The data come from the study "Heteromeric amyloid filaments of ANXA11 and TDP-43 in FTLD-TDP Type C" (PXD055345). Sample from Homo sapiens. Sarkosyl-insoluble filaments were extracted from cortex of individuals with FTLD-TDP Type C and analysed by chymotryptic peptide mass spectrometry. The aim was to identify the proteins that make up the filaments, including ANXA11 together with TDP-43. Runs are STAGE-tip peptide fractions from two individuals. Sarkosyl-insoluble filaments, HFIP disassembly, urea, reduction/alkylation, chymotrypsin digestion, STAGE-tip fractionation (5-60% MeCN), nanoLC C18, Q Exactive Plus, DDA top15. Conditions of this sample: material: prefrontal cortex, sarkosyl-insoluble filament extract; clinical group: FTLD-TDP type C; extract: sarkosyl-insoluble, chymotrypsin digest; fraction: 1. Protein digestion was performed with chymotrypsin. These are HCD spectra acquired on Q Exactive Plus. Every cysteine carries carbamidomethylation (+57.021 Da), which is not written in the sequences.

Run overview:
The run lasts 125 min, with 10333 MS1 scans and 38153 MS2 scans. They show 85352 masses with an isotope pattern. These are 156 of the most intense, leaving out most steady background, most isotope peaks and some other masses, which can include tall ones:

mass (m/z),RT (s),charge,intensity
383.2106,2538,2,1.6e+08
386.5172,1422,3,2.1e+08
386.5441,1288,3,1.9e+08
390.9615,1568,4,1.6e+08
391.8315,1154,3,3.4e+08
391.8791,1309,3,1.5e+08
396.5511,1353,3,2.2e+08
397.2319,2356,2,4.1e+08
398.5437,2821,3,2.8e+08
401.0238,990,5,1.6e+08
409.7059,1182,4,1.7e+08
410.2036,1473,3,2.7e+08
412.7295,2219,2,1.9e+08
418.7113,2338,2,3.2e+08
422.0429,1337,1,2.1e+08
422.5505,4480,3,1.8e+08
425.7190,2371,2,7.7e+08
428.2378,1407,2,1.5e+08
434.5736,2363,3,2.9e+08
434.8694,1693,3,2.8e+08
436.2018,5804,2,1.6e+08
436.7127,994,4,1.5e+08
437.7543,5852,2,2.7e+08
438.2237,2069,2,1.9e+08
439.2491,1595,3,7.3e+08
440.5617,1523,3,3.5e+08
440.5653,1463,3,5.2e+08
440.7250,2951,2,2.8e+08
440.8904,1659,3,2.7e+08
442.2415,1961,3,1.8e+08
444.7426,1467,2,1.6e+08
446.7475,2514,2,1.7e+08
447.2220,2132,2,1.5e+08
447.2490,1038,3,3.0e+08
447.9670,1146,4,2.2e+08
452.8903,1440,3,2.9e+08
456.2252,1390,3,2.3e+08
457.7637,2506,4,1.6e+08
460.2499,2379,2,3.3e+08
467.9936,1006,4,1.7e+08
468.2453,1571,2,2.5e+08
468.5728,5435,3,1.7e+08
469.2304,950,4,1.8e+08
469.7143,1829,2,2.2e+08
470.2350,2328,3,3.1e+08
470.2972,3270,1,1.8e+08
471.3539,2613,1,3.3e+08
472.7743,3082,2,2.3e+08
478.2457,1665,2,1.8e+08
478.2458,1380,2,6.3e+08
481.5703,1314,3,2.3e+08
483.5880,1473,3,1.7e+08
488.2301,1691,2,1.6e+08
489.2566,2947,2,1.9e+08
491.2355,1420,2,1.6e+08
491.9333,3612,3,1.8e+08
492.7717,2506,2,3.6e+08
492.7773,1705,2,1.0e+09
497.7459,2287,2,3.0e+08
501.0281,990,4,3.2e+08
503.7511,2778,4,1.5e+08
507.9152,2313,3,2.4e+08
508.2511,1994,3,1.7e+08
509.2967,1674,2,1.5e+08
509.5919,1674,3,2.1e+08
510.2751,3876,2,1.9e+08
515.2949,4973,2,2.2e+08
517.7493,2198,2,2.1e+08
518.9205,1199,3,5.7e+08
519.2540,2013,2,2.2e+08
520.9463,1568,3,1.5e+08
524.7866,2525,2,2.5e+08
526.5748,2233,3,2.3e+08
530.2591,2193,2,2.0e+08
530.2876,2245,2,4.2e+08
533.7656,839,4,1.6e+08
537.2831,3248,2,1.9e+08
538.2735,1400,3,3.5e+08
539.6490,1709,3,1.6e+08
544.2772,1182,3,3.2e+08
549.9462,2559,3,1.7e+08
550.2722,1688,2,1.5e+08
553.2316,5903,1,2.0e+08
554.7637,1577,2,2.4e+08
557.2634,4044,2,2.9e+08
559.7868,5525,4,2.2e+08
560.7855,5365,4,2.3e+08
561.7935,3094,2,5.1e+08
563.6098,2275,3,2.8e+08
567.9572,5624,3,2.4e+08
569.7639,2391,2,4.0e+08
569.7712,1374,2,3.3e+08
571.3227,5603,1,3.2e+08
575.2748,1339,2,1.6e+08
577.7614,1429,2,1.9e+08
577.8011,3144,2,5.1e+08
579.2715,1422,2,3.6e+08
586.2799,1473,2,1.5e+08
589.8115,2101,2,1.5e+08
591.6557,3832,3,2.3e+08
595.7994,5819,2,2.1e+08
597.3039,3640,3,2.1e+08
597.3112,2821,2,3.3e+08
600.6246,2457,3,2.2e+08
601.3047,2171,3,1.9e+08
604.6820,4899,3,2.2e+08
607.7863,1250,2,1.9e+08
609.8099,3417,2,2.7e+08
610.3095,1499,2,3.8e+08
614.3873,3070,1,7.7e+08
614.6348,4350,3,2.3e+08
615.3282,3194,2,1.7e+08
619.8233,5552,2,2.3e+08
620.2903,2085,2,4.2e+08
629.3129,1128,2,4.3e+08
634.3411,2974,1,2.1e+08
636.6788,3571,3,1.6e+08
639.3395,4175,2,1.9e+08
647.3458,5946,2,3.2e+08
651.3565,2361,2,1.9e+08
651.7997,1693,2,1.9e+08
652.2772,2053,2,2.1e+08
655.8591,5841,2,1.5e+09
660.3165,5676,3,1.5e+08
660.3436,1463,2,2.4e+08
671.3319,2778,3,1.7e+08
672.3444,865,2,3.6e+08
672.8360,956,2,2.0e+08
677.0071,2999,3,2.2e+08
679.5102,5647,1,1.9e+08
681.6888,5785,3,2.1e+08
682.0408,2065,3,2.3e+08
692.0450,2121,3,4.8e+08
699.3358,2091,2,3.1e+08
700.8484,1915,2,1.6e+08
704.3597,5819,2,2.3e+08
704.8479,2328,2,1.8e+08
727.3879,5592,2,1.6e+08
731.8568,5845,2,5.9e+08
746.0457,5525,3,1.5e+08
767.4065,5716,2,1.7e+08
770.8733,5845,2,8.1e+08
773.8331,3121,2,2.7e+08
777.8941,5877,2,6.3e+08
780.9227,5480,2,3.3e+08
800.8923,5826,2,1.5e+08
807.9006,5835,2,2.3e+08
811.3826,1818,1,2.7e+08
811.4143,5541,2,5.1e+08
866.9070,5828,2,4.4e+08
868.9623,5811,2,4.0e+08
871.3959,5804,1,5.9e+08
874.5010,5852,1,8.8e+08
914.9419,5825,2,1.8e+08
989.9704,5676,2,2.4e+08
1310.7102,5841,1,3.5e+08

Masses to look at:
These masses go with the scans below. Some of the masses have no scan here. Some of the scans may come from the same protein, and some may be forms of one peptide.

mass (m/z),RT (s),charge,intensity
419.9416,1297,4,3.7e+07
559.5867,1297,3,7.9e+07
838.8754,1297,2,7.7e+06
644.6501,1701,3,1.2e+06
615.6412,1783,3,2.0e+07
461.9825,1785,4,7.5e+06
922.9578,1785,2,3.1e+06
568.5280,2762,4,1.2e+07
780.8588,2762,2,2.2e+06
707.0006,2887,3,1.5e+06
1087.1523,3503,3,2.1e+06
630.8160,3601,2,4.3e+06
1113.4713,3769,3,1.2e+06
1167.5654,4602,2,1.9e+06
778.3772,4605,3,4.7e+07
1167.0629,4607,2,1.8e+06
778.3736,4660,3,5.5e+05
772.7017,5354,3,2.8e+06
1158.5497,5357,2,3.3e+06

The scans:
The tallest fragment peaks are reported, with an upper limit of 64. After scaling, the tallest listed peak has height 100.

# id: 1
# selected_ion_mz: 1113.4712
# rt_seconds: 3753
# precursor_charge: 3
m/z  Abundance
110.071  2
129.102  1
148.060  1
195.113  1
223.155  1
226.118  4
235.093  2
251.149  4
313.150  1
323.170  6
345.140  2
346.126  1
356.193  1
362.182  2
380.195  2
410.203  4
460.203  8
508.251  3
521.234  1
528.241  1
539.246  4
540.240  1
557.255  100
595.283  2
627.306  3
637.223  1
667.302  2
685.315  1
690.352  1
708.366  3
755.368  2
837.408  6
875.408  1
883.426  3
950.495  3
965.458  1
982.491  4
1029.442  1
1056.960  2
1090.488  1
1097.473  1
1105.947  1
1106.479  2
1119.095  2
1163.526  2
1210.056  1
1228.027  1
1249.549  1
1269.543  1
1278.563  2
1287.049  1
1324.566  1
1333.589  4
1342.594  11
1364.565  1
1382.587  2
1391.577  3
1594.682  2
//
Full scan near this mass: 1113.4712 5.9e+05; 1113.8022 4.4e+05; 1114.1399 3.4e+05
Assigned peaks:
148.060  y1 +E
235.093  y2 +S
460.203  y4 +PQ
557.255  y5 +P
685.315  y6 +Q
1029.442  y9 +NET
251.149  b2 +HL
380.195  b3 +E
508.251  b5 +GA
595.283  b6 +S
708.366  b7 +L
837.408  b8 +E
950.495  b9 +L
1105.947  b20++
1391.577  b25++
345.140  y3-H2O
346.126  y3-NH3
539.246  y5-H2O
667.302  y6-H2O
362.182  b3-H2O
690.352  b7-H2O
410.203  b8-H2O++
1594.682  b15-H3PO4
1056.960  b20-H3PO4++
1163.526  b22-H3PO4++
1228.027  b23-H3PO4++
1278.563  b24-H3PO4++
1342.594  b25-H3PO4++
1382.587  b25-H2O++
223.155  a2
195.113  int PP
226.118  int QP
313.150  int PQS
323.170  int QPP
110.071  imm. H
Peptide matches:
1. HLEGASLELS(+79.97)DDDTESKTSDVNETQPPQSE [40%]
2. HLEGASLELSDDDTES(+79.97)KTSDVNETQPPQSE [30%]
3. HLEGASLELSDDDTESKTS(+79.97)DVNETQPPQSE [25%]
Protein: Myosin-10 (MYH10, P35580)

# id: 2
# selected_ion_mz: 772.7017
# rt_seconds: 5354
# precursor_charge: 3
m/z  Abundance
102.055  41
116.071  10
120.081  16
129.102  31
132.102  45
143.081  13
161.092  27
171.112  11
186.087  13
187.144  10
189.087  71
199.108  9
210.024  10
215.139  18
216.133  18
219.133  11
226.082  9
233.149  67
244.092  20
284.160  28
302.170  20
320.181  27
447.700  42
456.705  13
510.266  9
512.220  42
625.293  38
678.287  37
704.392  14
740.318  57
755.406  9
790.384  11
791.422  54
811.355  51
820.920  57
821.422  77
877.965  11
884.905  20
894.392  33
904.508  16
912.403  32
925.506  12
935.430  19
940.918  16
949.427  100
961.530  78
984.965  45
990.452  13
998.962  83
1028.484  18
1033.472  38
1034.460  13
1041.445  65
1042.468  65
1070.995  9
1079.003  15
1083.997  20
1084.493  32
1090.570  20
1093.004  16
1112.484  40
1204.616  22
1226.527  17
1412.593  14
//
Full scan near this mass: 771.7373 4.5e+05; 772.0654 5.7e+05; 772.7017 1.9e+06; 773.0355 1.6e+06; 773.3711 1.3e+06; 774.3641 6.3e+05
Assigned peaks:
132.102  y1 +L
233.149  y2 +T
320.181  y3 +S
704.392  y6 +REV
791.422  y7 +S
904.508  y8 +L
961.530  y9 +G
1090.570  y10 +E
1204.616  y11 +N
510.266  b4
625.293  b5 +D
740.318  b6 +D
811.355  b7 +A
912.403  b8 +T
456.705  b8++
1041.445  b9 +E
1112.484  b10 +A
1226.527  b11 +N
678.287  b12++ +E
1412.593  b13 +G
884.905  b16++ +LSR
949.427  b17++ +E
998.962  b18++ +V
1042.468  b19++ +S
1093.004  b20++ +T
215.139  y2-H2O
302.170  y3-H2O
894.392  b8-H2O
447.700  b8-H2O++
512.220  b9-H2O++
940.918  b17-NH3++
990.452  b18-NH3++
1033.472  b19-H2O++
1083.997  b20-H2O++
1084.493  b20-NH3++
161.092  int ST-CO
171.112  int GL
186.087  int AN
189.087  int ST
226.082  int NE-H2O
244.092  int NE
102.055  imm. E
Peptide matches:
1. (-17.03)-QRELDDATEANEGLSREVSTL [99%]
Protein: Myosin-10 (MYH10, P35580)

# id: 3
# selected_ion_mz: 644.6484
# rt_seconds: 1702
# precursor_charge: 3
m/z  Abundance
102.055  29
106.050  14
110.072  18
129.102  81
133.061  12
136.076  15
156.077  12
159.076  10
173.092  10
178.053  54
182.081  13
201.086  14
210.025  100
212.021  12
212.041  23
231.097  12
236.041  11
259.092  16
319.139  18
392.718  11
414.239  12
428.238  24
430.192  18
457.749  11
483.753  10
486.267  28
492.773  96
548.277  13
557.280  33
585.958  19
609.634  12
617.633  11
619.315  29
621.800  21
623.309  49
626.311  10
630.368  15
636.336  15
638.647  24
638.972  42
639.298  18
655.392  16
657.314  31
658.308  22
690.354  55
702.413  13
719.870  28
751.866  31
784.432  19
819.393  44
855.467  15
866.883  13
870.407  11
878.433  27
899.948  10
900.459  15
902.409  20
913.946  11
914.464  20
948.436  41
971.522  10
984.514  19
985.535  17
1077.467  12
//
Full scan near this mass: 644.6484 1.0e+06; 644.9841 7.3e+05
Assigned peaks:
106.050  y1 +S
619.315  y6
690.354  y7 +A
819.393  y8 +E
948.436  y9 +E
1077.467  y10 +E
655.392  b5
784.432  b6 +E
392.718  b6++
855.467  b7 +A
428.238  b7++
984.514  b8 +E
557.280  b9++ +E
621.800  b10++ +E
657.314  b11++ +A
878.433  b15++
913.946  b16++ +A
159.076  y2-H2O
483.753  b8-H2O++
548.277  b9-H2O++
638.647  p-H2O+++
638.972  p-NH3+++
102.055  imm. E
Peptide matches:
1. KRQLEEAEEEATRANAS [99%]
Protein: Myosin-10 (MYH10, P35580)

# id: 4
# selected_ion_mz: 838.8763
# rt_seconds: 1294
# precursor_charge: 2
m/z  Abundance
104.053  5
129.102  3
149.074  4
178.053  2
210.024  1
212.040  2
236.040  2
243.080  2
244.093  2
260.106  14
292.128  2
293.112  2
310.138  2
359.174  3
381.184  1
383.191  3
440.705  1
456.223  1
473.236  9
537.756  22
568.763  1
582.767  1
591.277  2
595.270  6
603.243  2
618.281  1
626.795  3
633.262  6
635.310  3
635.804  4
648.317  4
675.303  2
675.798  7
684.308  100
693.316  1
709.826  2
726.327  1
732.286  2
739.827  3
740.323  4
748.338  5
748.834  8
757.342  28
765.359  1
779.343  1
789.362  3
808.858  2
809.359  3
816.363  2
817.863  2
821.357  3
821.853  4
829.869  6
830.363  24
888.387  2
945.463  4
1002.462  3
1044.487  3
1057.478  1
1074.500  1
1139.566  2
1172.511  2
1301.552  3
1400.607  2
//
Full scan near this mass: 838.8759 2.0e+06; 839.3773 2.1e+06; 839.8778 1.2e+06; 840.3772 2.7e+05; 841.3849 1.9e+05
Assigned peaks:
310.138  y2 +QY
633.262  y5 +HAD
789.362  y6 +R
945.463  y7 +R
473.236  y7++
1074.500  y8 +E
537.756  y8++
595.270  y9++ +D
260.106  b2 +MQ
359.174  b3 +V
603.243  b5 +ED
732.286  b6 +E
888.387  b7 +R
1044.487  b8 +R
591.277  b9++ +H
626.795  b10++ +A
684.308  b11++ +D
748.338  b12++ +Q
292.128  y2-H2O
293.112  y2-NH3
1057.478  y8-NH3
1172.511  y9-NH3
1301.552  y10-NH3
1400.607  y11-NH3
243.080  b2-NH3
582.767  b9-NH3++
618.281  b10-NH3++
675.303  b11-H2O++
675.798  b11-NH3++
739.827  b12-NH3++
829.869  p-H2O++
830.363  p-NH3++
244.093  int DQ
104.053  imm. M
740.323  b12-NH3++ isotope
748.834  b12++ isotope
Peptide matches:
1. MQVEDERRHADQY [99%]
Protein: Myosin-10 (MYH10, P35580)

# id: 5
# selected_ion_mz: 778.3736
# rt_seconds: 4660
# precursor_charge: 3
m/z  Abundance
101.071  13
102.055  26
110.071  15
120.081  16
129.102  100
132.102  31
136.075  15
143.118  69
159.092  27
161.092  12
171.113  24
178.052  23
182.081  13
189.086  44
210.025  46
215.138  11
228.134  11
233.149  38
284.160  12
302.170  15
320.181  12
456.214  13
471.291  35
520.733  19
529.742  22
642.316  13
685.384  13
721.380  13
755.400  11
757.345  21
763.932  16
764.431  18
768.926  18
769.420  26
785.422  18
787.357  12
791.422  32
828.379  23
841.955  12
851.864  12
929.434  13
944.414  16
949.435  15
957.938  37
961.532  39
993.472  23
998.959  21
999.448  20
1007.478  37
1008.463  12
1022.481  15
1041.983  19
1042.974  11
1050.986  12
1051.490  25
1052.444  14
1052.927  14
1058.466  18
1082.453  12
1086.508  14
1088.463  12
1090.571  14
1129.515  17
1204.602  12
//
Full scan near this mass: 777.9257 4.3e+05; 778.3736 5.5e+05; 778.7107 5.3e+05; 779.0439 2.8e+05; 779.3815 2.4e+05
Relative to scan 2, this peptide measures about 17.02 Da heavier. The peaks in common include that scan's y1, y2, y3, y7, y9, y10 and y11. Shifted by that mass: that scan's b5 to 642.316, b6 to 757.345, b7 to 828.379, b8 to 929.434, b9 to 1058.466.
Assigned peaks:
132.102  y1 +L
233.149  y2 +T
320.181  y3 +S
791.422  y7
961.532  y9 +GL
1090.571  y10 +E
1204.602  y11 +N
642.316  b5
757.345  b6 +D
828.379  b7 +A
929.434  b8 +T
1058.466  b9 +E
529.742  b9++
1129.515  b10 +A
957.938  b17++
1007.478  b18++ +V
1050.986  b19++ +S
215.138  y2-H2O
302.170  y3-H2O
456.214  b8-H2O++
520.733  b9-H2O++
949.435  b17-NH3++
998.959  b18-NH3++
1041.983  b19-H2O++
101.071  a1
102.055  imm. E
1051.490  b19++ isotope
Peptide matches:
1. QRELDDATEANEGLSREVSTL [90%]
Protein: Myosin-10 (MYH10, P35580)

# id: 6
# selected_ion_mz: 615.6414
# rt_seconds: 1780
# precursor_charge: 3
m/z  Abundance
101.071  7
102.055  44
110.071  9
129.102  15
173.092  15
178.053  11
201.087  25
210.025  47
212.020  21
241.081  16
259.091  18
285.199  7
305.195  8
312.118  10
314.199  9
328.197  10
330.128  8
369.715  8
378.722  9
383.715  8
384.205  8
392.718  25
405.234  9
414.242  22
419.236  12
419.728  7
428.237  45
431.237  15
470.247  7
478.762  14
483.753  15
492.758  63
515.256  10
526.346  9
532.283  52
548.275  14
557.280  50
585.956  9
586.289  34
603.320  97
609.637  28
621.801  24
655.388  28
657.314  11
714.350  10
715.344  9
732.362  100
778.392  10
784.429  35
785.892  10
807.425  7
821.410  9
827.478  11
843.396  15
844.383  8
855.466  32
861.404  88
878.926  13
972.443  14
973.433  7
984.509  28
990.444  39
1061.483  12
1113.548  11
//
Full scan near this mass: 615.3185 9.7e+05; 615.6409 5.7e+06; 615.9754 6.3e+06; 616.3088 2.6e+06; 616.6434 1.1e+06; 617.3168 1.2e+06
Against scan 3, this peptide measures about 87.02 Da lighter. Shared peaks include scan 3's b6, b6++, b7, b7++, b8, b9++, b10++ and b11++. Moved by the same mass: scan 3's y6 to 532.283 (y5 here), y7 to 603.320 (y6 here), y8 to 732.362 (y7 here), y9 to 861.404 (y8 here), y10 to 990.444 (y9 here).
Assigned peaks:
431.237  y4
532.283  y5 +T
603.320  y6 +A
732.362  y7 +E
861.404  y8 +E
990.444  y9 +E
1061.483  y10 +A
285.199  b2 +KR
526.346  b4 +QL
655.388  b5 +E
328.197  b5++
784.429  b6 +E
392.718  b6++
855.466  b7 +A
428.237  b7++
984.509  b8 +E
492.758  b8++
1113.548  b9 +E
557.280  b9++
621.801  b10++ +E
657.314  b11++ +A
785.892  b13++ +TR
821.410  b14++ +A
515.256  y5-NH3
586.289  y6-NH3
714.350  y7-H2O
843.396  y8-H2O
844.383  y8-NH3
972.443  y9-H2O
383.715  b6-H2O++
384.205  b6-NH3++
419.728  b7-NH3++
483.753  b8-H2O++
548.275  b9-H2O++
609.637  p-H2O+++
173.092  int AT
201.087  int EA
241.081  int EE-H2O
259.091  int EE
312.118  int EEA-H2O
330.128  int EEA
101.071  imm. Q
102.055  imm. E
Peptide matches:
1. KRQLEEAEEEATRANA [85%]
2. KRQLEEAEEEASRAQA [15%]
Protein: Myosin-10 (MYH10, P35580)

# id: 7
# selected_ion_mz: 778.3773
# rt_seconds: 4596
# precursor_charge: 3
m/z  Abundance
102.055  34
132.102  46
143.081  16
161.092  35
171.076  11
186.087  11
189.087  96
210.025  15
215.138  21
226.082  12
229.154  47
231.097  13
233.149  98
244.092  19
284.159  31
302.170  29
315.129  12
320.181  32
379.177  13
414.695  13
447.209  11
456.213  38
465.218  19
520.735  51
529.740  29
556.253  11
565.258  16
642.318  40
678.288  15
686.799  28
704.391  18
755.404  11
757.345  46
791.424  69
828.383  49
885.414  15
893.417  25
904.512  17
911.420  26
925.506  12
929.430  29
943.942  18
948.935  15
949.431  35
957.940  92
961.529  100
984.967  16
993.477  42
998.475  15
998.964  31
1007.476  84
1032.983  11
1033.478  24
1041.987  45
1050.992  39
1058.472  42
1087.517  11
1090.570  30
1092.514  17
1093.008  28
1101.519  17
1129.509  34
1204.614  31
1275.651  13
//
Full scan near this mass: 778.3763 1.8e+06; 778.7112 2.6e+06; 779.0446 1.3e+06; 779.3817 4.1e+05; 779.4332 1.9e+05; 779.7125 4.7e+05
The same precursor as scan 5. Recurring here: scan 5's b19++, y1, y2, y3, y7, y9, y10 and y11.
Assigned peaks:
132.102  y1 +L
233.149  y2 +T
320.181  y3 +S
704.391  y6 +REV
791.424  y7 +S
904.512  y8 +L
961.529  y9 +G
1090.570  y10 +E
1204.614  y11 +N
1275.651  y12 +A
642.318  b5
757.345  b6 +D
379.177  b6++
828.383  b7 +A
414.695  b7++
929.430  b8 +T
465.218  b8++
1058.472  b9 +E
529.740  b9++
1129.509  b10 +A
565.258  b10++
686.799  b12++ +NE
893.417  b16++
957.940  b17++ +E
1007.476  b18++ +V
1050.992  b19++ +S
1101.519  b20++ +T
215.138  y2-H2O
302.170  y3-H2O
911.420  b8-H2O
456.213  b8-H2O++
520.735  b9-H2O++
556.253  b10-H2O++
678.288  b12-NH3++
948.935  b17-H2O++
949.431  b17-NH3++
998.475  b18-H2O++
998.964  b18-NH3++
1041.987  b19-H2O++
1092.514  b20-H2O++
1093.008  b20-NH3++
161.092  int ST-CO
171.076  int ST-H2O
186.087  int AN
189.087  int ST
226.082  int NE-H2O
231.097  int TE
244.092  int NE
315.129  int EAN
102.055  imm. E
Peptide matches:
1. QRELDDATEANEGLSREVSTL [98%]
Protein: Myosin-10 (MYH10, P35580)

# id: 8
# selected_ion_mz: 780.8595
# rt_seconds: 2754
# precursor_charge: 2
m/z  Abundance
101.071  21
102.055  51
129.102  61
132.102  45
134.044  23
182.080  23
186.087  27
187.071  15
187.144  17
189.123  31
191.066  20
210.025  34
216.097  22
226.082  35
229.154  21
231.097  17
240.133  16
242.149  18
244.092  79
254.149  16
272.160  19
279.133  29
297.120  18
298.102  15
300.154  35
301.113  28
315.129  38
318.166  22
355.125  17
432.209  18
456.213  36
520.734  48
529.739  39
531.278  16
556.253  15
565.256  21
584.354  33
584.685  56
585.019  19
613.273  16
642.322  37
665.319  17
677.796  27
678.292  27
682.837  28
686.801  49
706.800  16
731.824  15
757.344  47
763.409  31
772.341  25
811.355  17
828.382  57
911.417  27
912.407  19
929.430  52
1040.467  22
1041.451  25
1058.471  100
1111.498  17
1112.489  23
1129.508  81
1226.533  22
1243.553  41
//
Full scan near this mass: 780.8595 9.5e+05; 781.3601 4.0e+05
Against scan 5, the neutral mass is about 772.39 Da lighter. Recurring here: that scan's b5, b6, b7, b8, b9, b9++, b10 and y1. Moved by the same mass: scan 5's y11 to 432.209 (y4 here).
Assigned peaks:
132.102  y1 +L
189.123  y2 +G
318.166  y3 +E
432.209  y4 +N
642.322  b5
757.344  b6 +D
828.382  b7 +A
929.430  b8 +T
1058.471  b9 +E
529.739  b9++
1129.508  b10 +A
565.256  b10++
1243.553  b11 +N
686.801  b12++ +E
300.154  y3-H2O
811.355  b7-NH3
911.417  b8-H2O
912.407  b8-NH3
456.213  b8-H2O++
1040.467  b9-H2O
1041.451  b9-NH3
520.734  b9-H2O++
1111.498  b10-H2O
1112.489  b10-NH3
556.253  b10-H2O++
1226.533  b11-NH3
613.273  b11-H2O++
677.796  b12-H2O++
678.292  b12-NH3++
706.800  b13-NH3++
101.071  a1
772.341  p-NH3++
186.087  int AN
187.071  int DA
216.097  int NE-CO
226.082  int NE-H2O
231.097  int TE
244.092  int NE
297.120  int EAN-H2O
301.113  int NEG
315.129  int EAN
102.055  imm. E
Peptide matches:
1. QRELDDATEANEGL [99%]
Protein: Myosin-10 (MYH10, P35580)

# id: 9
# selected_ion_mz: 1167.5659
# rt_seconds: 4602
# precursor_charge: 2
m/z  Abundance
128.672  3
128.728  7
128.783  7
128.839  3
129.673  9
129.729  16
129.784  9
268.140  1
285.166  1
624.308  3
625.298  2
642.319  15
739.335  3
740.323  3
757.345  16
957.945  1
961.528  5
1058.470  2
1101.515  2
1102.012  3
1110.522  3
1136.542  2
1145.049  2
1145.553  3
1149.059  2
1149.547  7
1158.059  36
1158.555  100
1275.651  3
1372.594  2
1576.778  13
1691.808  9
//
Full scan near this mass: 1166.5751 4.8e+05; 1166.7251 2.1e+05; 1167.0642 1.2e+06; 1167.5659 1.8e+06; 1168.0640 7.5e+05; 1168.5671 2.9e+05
Assigned peaks:
961.528  y9
1275.651  y12 +ANE
1576.778  y15 +ATE
1691.808  y16 +D
285.166  b2 +QR
642.319  b5 +ELD
757.345  b6 +D
1058.470  b9 +ATE
1372.594  b12 +ANE
957.945  b17++
1101.515  b20++ +VST
268.140  b2-NH3
624.308  b5-H2O
625.298  b5-NH3
739.335  b6-H2O
740.323  b6-NH3
1158.059  p-H2O++
1158.555  p-NH3++
1102.012  b20++ isotope
Peptide matches:
1. QRELDDATEANEGLSREVSTL selected as M+1 [90%]
Protein: Myosin-10 (MYH10, P35580)

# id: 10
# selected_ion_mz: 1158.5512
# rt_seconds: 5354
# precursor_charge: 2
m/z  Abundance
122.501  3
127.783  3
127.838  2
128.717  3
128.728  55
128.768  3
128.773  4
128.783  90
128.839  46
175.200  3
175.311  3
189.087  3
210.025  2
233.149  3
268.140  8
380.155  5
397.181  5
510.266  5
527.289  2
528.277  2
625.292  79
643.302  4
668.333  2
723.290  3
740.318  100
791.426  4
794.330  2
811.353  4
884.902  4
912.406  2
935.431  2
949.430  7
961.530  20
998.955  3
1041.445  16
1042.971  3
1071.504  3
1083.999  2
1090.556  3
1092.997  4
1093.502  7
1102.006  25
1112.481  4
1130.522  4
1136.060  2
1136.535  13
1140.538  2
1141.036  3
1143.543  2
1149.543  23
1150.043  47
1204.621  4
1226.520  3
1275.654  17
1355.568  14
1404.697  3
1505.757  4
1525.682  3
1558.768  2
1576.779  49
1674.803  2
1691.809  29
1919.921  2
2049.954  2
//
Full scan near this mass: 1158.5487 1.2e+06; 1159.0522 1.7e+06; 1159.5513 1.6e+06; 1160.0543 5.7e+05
Same neutral mass as scan 2, at another charge and at about the same time. Recurring here: scan 2's b16++, b17++, b18++, b20++, y2, y7, y9 and y11.
Assigned peaks:
233.149  y2 +TL
791.426  y7
961.530  y9 +GL
1204.621  y11 +NE
1275.654  y12 +A
1404.697  y13 +E
1505.757  y14 +T
1576.779  y15 +A
1691.809  y16 +D
1919.921  y18 +LD
268.140  b2 +(-17.03)-QR
397.181  b3 +E
510.266  b4 +L
625.292  b5 +D
740.318  b6 +D
811.353  b7 +A
912.406  b8 +T
1041.445  b9 +E
1112.481  b10 +A
1226.520  b11 +N
1355.568  b12 +E
1525.682  b14 +GL
884.902  b16++ +SR
949.430  b17++ +E
998.955  b18++ +V
1092.997  b20++ +ST
1558.768  y15-H2O
380.155  b3-NH3
723.290  b6-NH3
794.330  b7-NH3
1083.999  b20-H2O++
1149.543  p-H2O++
1150.043  p-NH3++
189.087  int ST
1093.502  b20++ isotope
Peptide matches:
1. (-17.03)-QRELDDATEANEGLSREVSTL [99%]
Protein: Myosin-10 (MYH10, P35580)

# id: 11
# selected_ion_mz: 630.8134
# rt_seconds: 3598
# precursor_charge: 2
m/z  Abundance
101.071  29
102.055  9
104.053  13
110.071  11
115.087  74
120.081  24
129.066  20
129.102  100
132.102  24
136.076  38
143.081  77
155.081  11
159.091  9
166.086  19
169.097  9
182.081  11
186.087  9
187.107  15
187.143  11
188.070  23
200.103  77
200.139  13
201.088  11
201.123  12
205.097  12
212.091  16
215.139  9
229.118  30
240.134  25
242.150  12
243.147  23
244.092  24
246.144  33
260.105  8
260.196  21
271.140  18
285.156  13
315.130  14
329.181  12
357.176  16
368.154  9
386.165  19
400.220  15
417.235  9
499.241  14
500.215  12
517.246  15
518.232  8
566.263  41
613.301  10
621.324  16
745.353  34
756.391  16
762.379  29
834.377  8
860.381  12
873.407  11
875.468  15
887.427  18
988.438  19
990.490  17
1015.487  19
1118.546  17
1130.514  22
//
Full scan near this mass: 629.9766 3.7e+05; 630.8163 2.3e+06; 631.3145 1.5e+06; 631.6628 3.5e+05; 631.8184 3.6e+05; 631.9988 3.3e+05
Assigned peaks:
132.102  y1 +L
246.144  y2 +N
762.379  y6
875.468  y7 +I
990.490  y8 +D
1118.546  y10 +GA
143.081  b2 +AA
200.103  b3 +G
271.140  b4 +A
386.165  b5 +D
756.391  b8 +IKE
887.427  b9 +M
1015.487  b10 +Q
229.118  y2-NH3
357.176  y3-NH3
745.353  y6-NH3
368.154  b5-H2O
115.087  a2
243.147  a4
129.066  int AG
244.092  int GAD
260.105  int MQ
315.130  int AGAD
517.246  int KEMQ
101.071  imm. Q
102.055  imm. E
104.053  imm. M
Peptide matches:
1. AAGADIKEMQNL [99%]
Protein: Enoyl-CoA hydratase, mitochondrial (ECHS1, P30084)

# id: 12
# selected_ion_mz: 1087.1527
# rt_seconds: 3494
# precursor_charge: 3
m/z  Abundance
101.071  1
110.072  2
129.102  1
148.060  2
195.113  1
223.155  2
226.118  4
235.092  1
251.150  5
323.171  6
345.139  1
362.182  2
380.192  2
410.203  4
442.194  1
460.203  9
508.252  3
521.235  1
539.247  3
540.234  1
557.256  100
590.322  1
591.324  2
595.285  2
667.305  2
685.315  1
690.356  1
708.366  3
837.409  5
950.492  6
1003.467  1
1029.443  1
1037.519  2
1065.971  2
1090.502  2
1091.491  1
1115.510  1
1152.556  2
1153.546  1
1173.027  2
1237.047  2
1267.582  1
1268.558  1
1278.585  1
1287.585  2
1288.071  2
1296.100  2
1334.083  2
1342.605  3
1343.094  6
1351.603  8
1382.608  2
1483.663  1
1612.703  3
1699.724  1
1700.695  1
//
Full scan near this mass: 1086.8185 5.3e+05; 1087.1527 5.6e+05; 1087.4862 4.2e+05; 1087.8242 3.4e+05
Assigned peaks:
148.060  y1 +E
235.092  y2 +S
460.203  y4 +PQ
557.256  y5 +P
685.315  y6 +Q
1029.443  y9 +NET
251.150  b2 +HL
380.192  b3 +E
508.252  b5 +GA
595.285  b6 +S
708.366  b7 +L
837.409  b8 +E
950.492  b9 +L
1037.519  b10 +S
1152.556  b11 +D
1267.582  b12 +D
1382.608  b13 +D
1483.663  b14 +T
1612.703  b15 +E
1699.724  b16 +S
1065.971  b20++
1115.510  b21++ +V
1237.047  b23++ +NE
1287.585  b24++ +T
1351.603  b25++ +Q
345.139  y3-H2O
442.194  y4-H2O
539.247  y5-H2O
540.234  y5-NH3
667.305  y6-H2O
362.182  b3-H2O
690.356  b7-H2O
410.203  b8-H2O++
1278.585  b24-H2O++
1342.605  b25-H2O++
1343.094  b25-NH3++
223.155  a2
195.113  int PP
226.118  int QP
323.171  int QPP
101.071  imm. Q
110.072  imm. H
Peptide matches:
1. HLEGASLELSDDDTESKTSDVNETQPPQSE selected as M+1 [99%]
Protein: Myosin-10 (MYH10, P35580)

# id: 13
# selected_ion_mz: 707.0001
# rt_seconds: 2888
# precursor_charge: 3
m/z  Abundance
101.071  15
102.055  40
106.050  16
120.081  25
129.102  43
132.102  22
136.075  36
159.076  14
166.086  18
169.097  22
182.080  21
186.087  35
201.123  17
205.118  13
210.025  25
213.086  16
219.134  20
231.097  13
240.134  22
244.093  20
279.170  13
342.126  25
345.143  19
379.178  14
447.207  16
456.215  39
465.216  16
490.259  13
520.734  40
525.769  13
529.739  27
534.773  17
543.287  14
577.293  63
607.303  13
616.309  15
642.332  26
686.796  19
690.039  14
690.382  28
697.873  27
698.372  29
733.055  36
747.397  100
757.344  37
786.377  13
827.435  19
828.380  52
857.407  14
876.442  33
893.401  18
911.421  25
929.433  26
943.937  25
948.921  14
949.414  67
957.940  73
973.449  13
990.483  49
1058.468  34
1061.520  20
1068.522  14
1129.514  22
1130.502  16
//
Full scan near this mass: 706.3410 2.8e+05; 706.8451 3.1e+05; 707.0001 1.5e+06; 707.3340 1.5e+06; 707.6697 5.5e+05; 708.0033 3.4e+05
Compared with scan 5, this peptide measures about 214.12 Da lighter. The peaks in common include scan 5's b6, b7, b8, b9, b9++, b10 and b17++. Moved by the same mass: that scan's y7 to 577.293 (y5 here), y9 to 747.397 (y7 here), y10 to 876.442 (y8 here), y11 to 990.483 (y9 here).
Assigned peaks:
106.050  y1 +S
205.118  y2 +V
490.259  y4 +RE
577.293  y5 +S
690.382  y6 +L
747.397  y7 +G
876.442  y8 +E
990.483  y9 +N
1061.520  y10 +A
757.344  b6
379.178  b6++
828.380  b7 +A
929.433  b8 +T
465.216  b8++
1058.468  b9 +E
529.739  b9++
1129.514  b10 +A
686.796  b12++ +NE
957.940  b17++
973.449  y9-NH3
911.421  b8-H2O
456.215  b8-H2O++
520.734  b9-H2O++
948.921  b17-H2O++
949.414  b17-NH3++
101.071  a1
186.087  int AN
201.123  int LS
213.086  int TE-H2O
231.097  int TE
244.093  int NE
102.055  imm. E
Peptide matches:
1. QRELDDATEANEGLSREVS [99%]
Protein: Myosin-10 (MYH10, P35580)

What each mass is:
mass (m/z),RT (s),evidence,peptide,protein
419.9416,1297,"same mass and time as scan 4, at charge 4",MQVEDERRHADQY,MYH10
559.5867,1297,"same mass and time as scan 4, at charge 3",MQVEDERRHADQY,MYH10
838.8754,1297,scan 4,MQVEDERRHADQY,MYH10
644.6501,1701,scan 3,KRQLEEAEEEATRANAS,MYH10
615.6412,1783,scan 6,KRQLEEAEEEATRANA,MYH10
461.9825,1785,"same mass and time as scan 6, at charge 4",KRQLEEAEEEATRANA,MYH10
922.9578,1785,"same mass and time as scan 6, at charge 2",KRQLEEAEEEATRANA,MYH10
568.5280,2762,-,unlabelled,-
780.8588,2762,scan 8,QRELDDATEANEGL,MYH10
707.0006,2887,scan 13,QRELDDATEANEGLSREVS,MYH10
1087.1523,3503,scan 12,HLEGASLELSDDDTESKTSDVNETQPPQSE selected as M+1,MYH10
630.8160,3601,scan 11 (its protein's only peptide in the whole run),AAGADIKEMQNL,ECHS1 (rests on one peptide)
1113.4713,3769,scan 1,HLEGASLELS(+79.97)DDDTESKTSDVNETQPPQSE (site uncertain),MYH10
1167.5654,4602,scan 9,QRELDDATEANEGLSREVSTL selected as M+1,MYH10
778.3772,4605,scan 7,QRELDDATEANEGLSREVSTL,MYH10
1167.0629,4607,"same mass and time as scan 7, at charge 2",QRELDDATEANEGLSREVSTL,MYH10
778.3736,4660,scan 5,QRELDDATEANEGLSREVSTL,MYH10
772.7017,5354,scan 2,(-17.03)-QRELDDATEANEGLSREVSTL,MYH10
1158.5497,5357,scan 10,(-17.03)-QRELDDATEANEGLSREVSTL,MYH10

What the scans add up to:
- Scans 1, 2, 3, 4, 5, 6, 7, 8, 9, 10, 12 and 13: 7 peptides of Myosin-10 (MYH10, P35580). These scans cover residues 1856-1868, 1883-1899, 1904-1924 and 1947-1976 of its 1976 residues.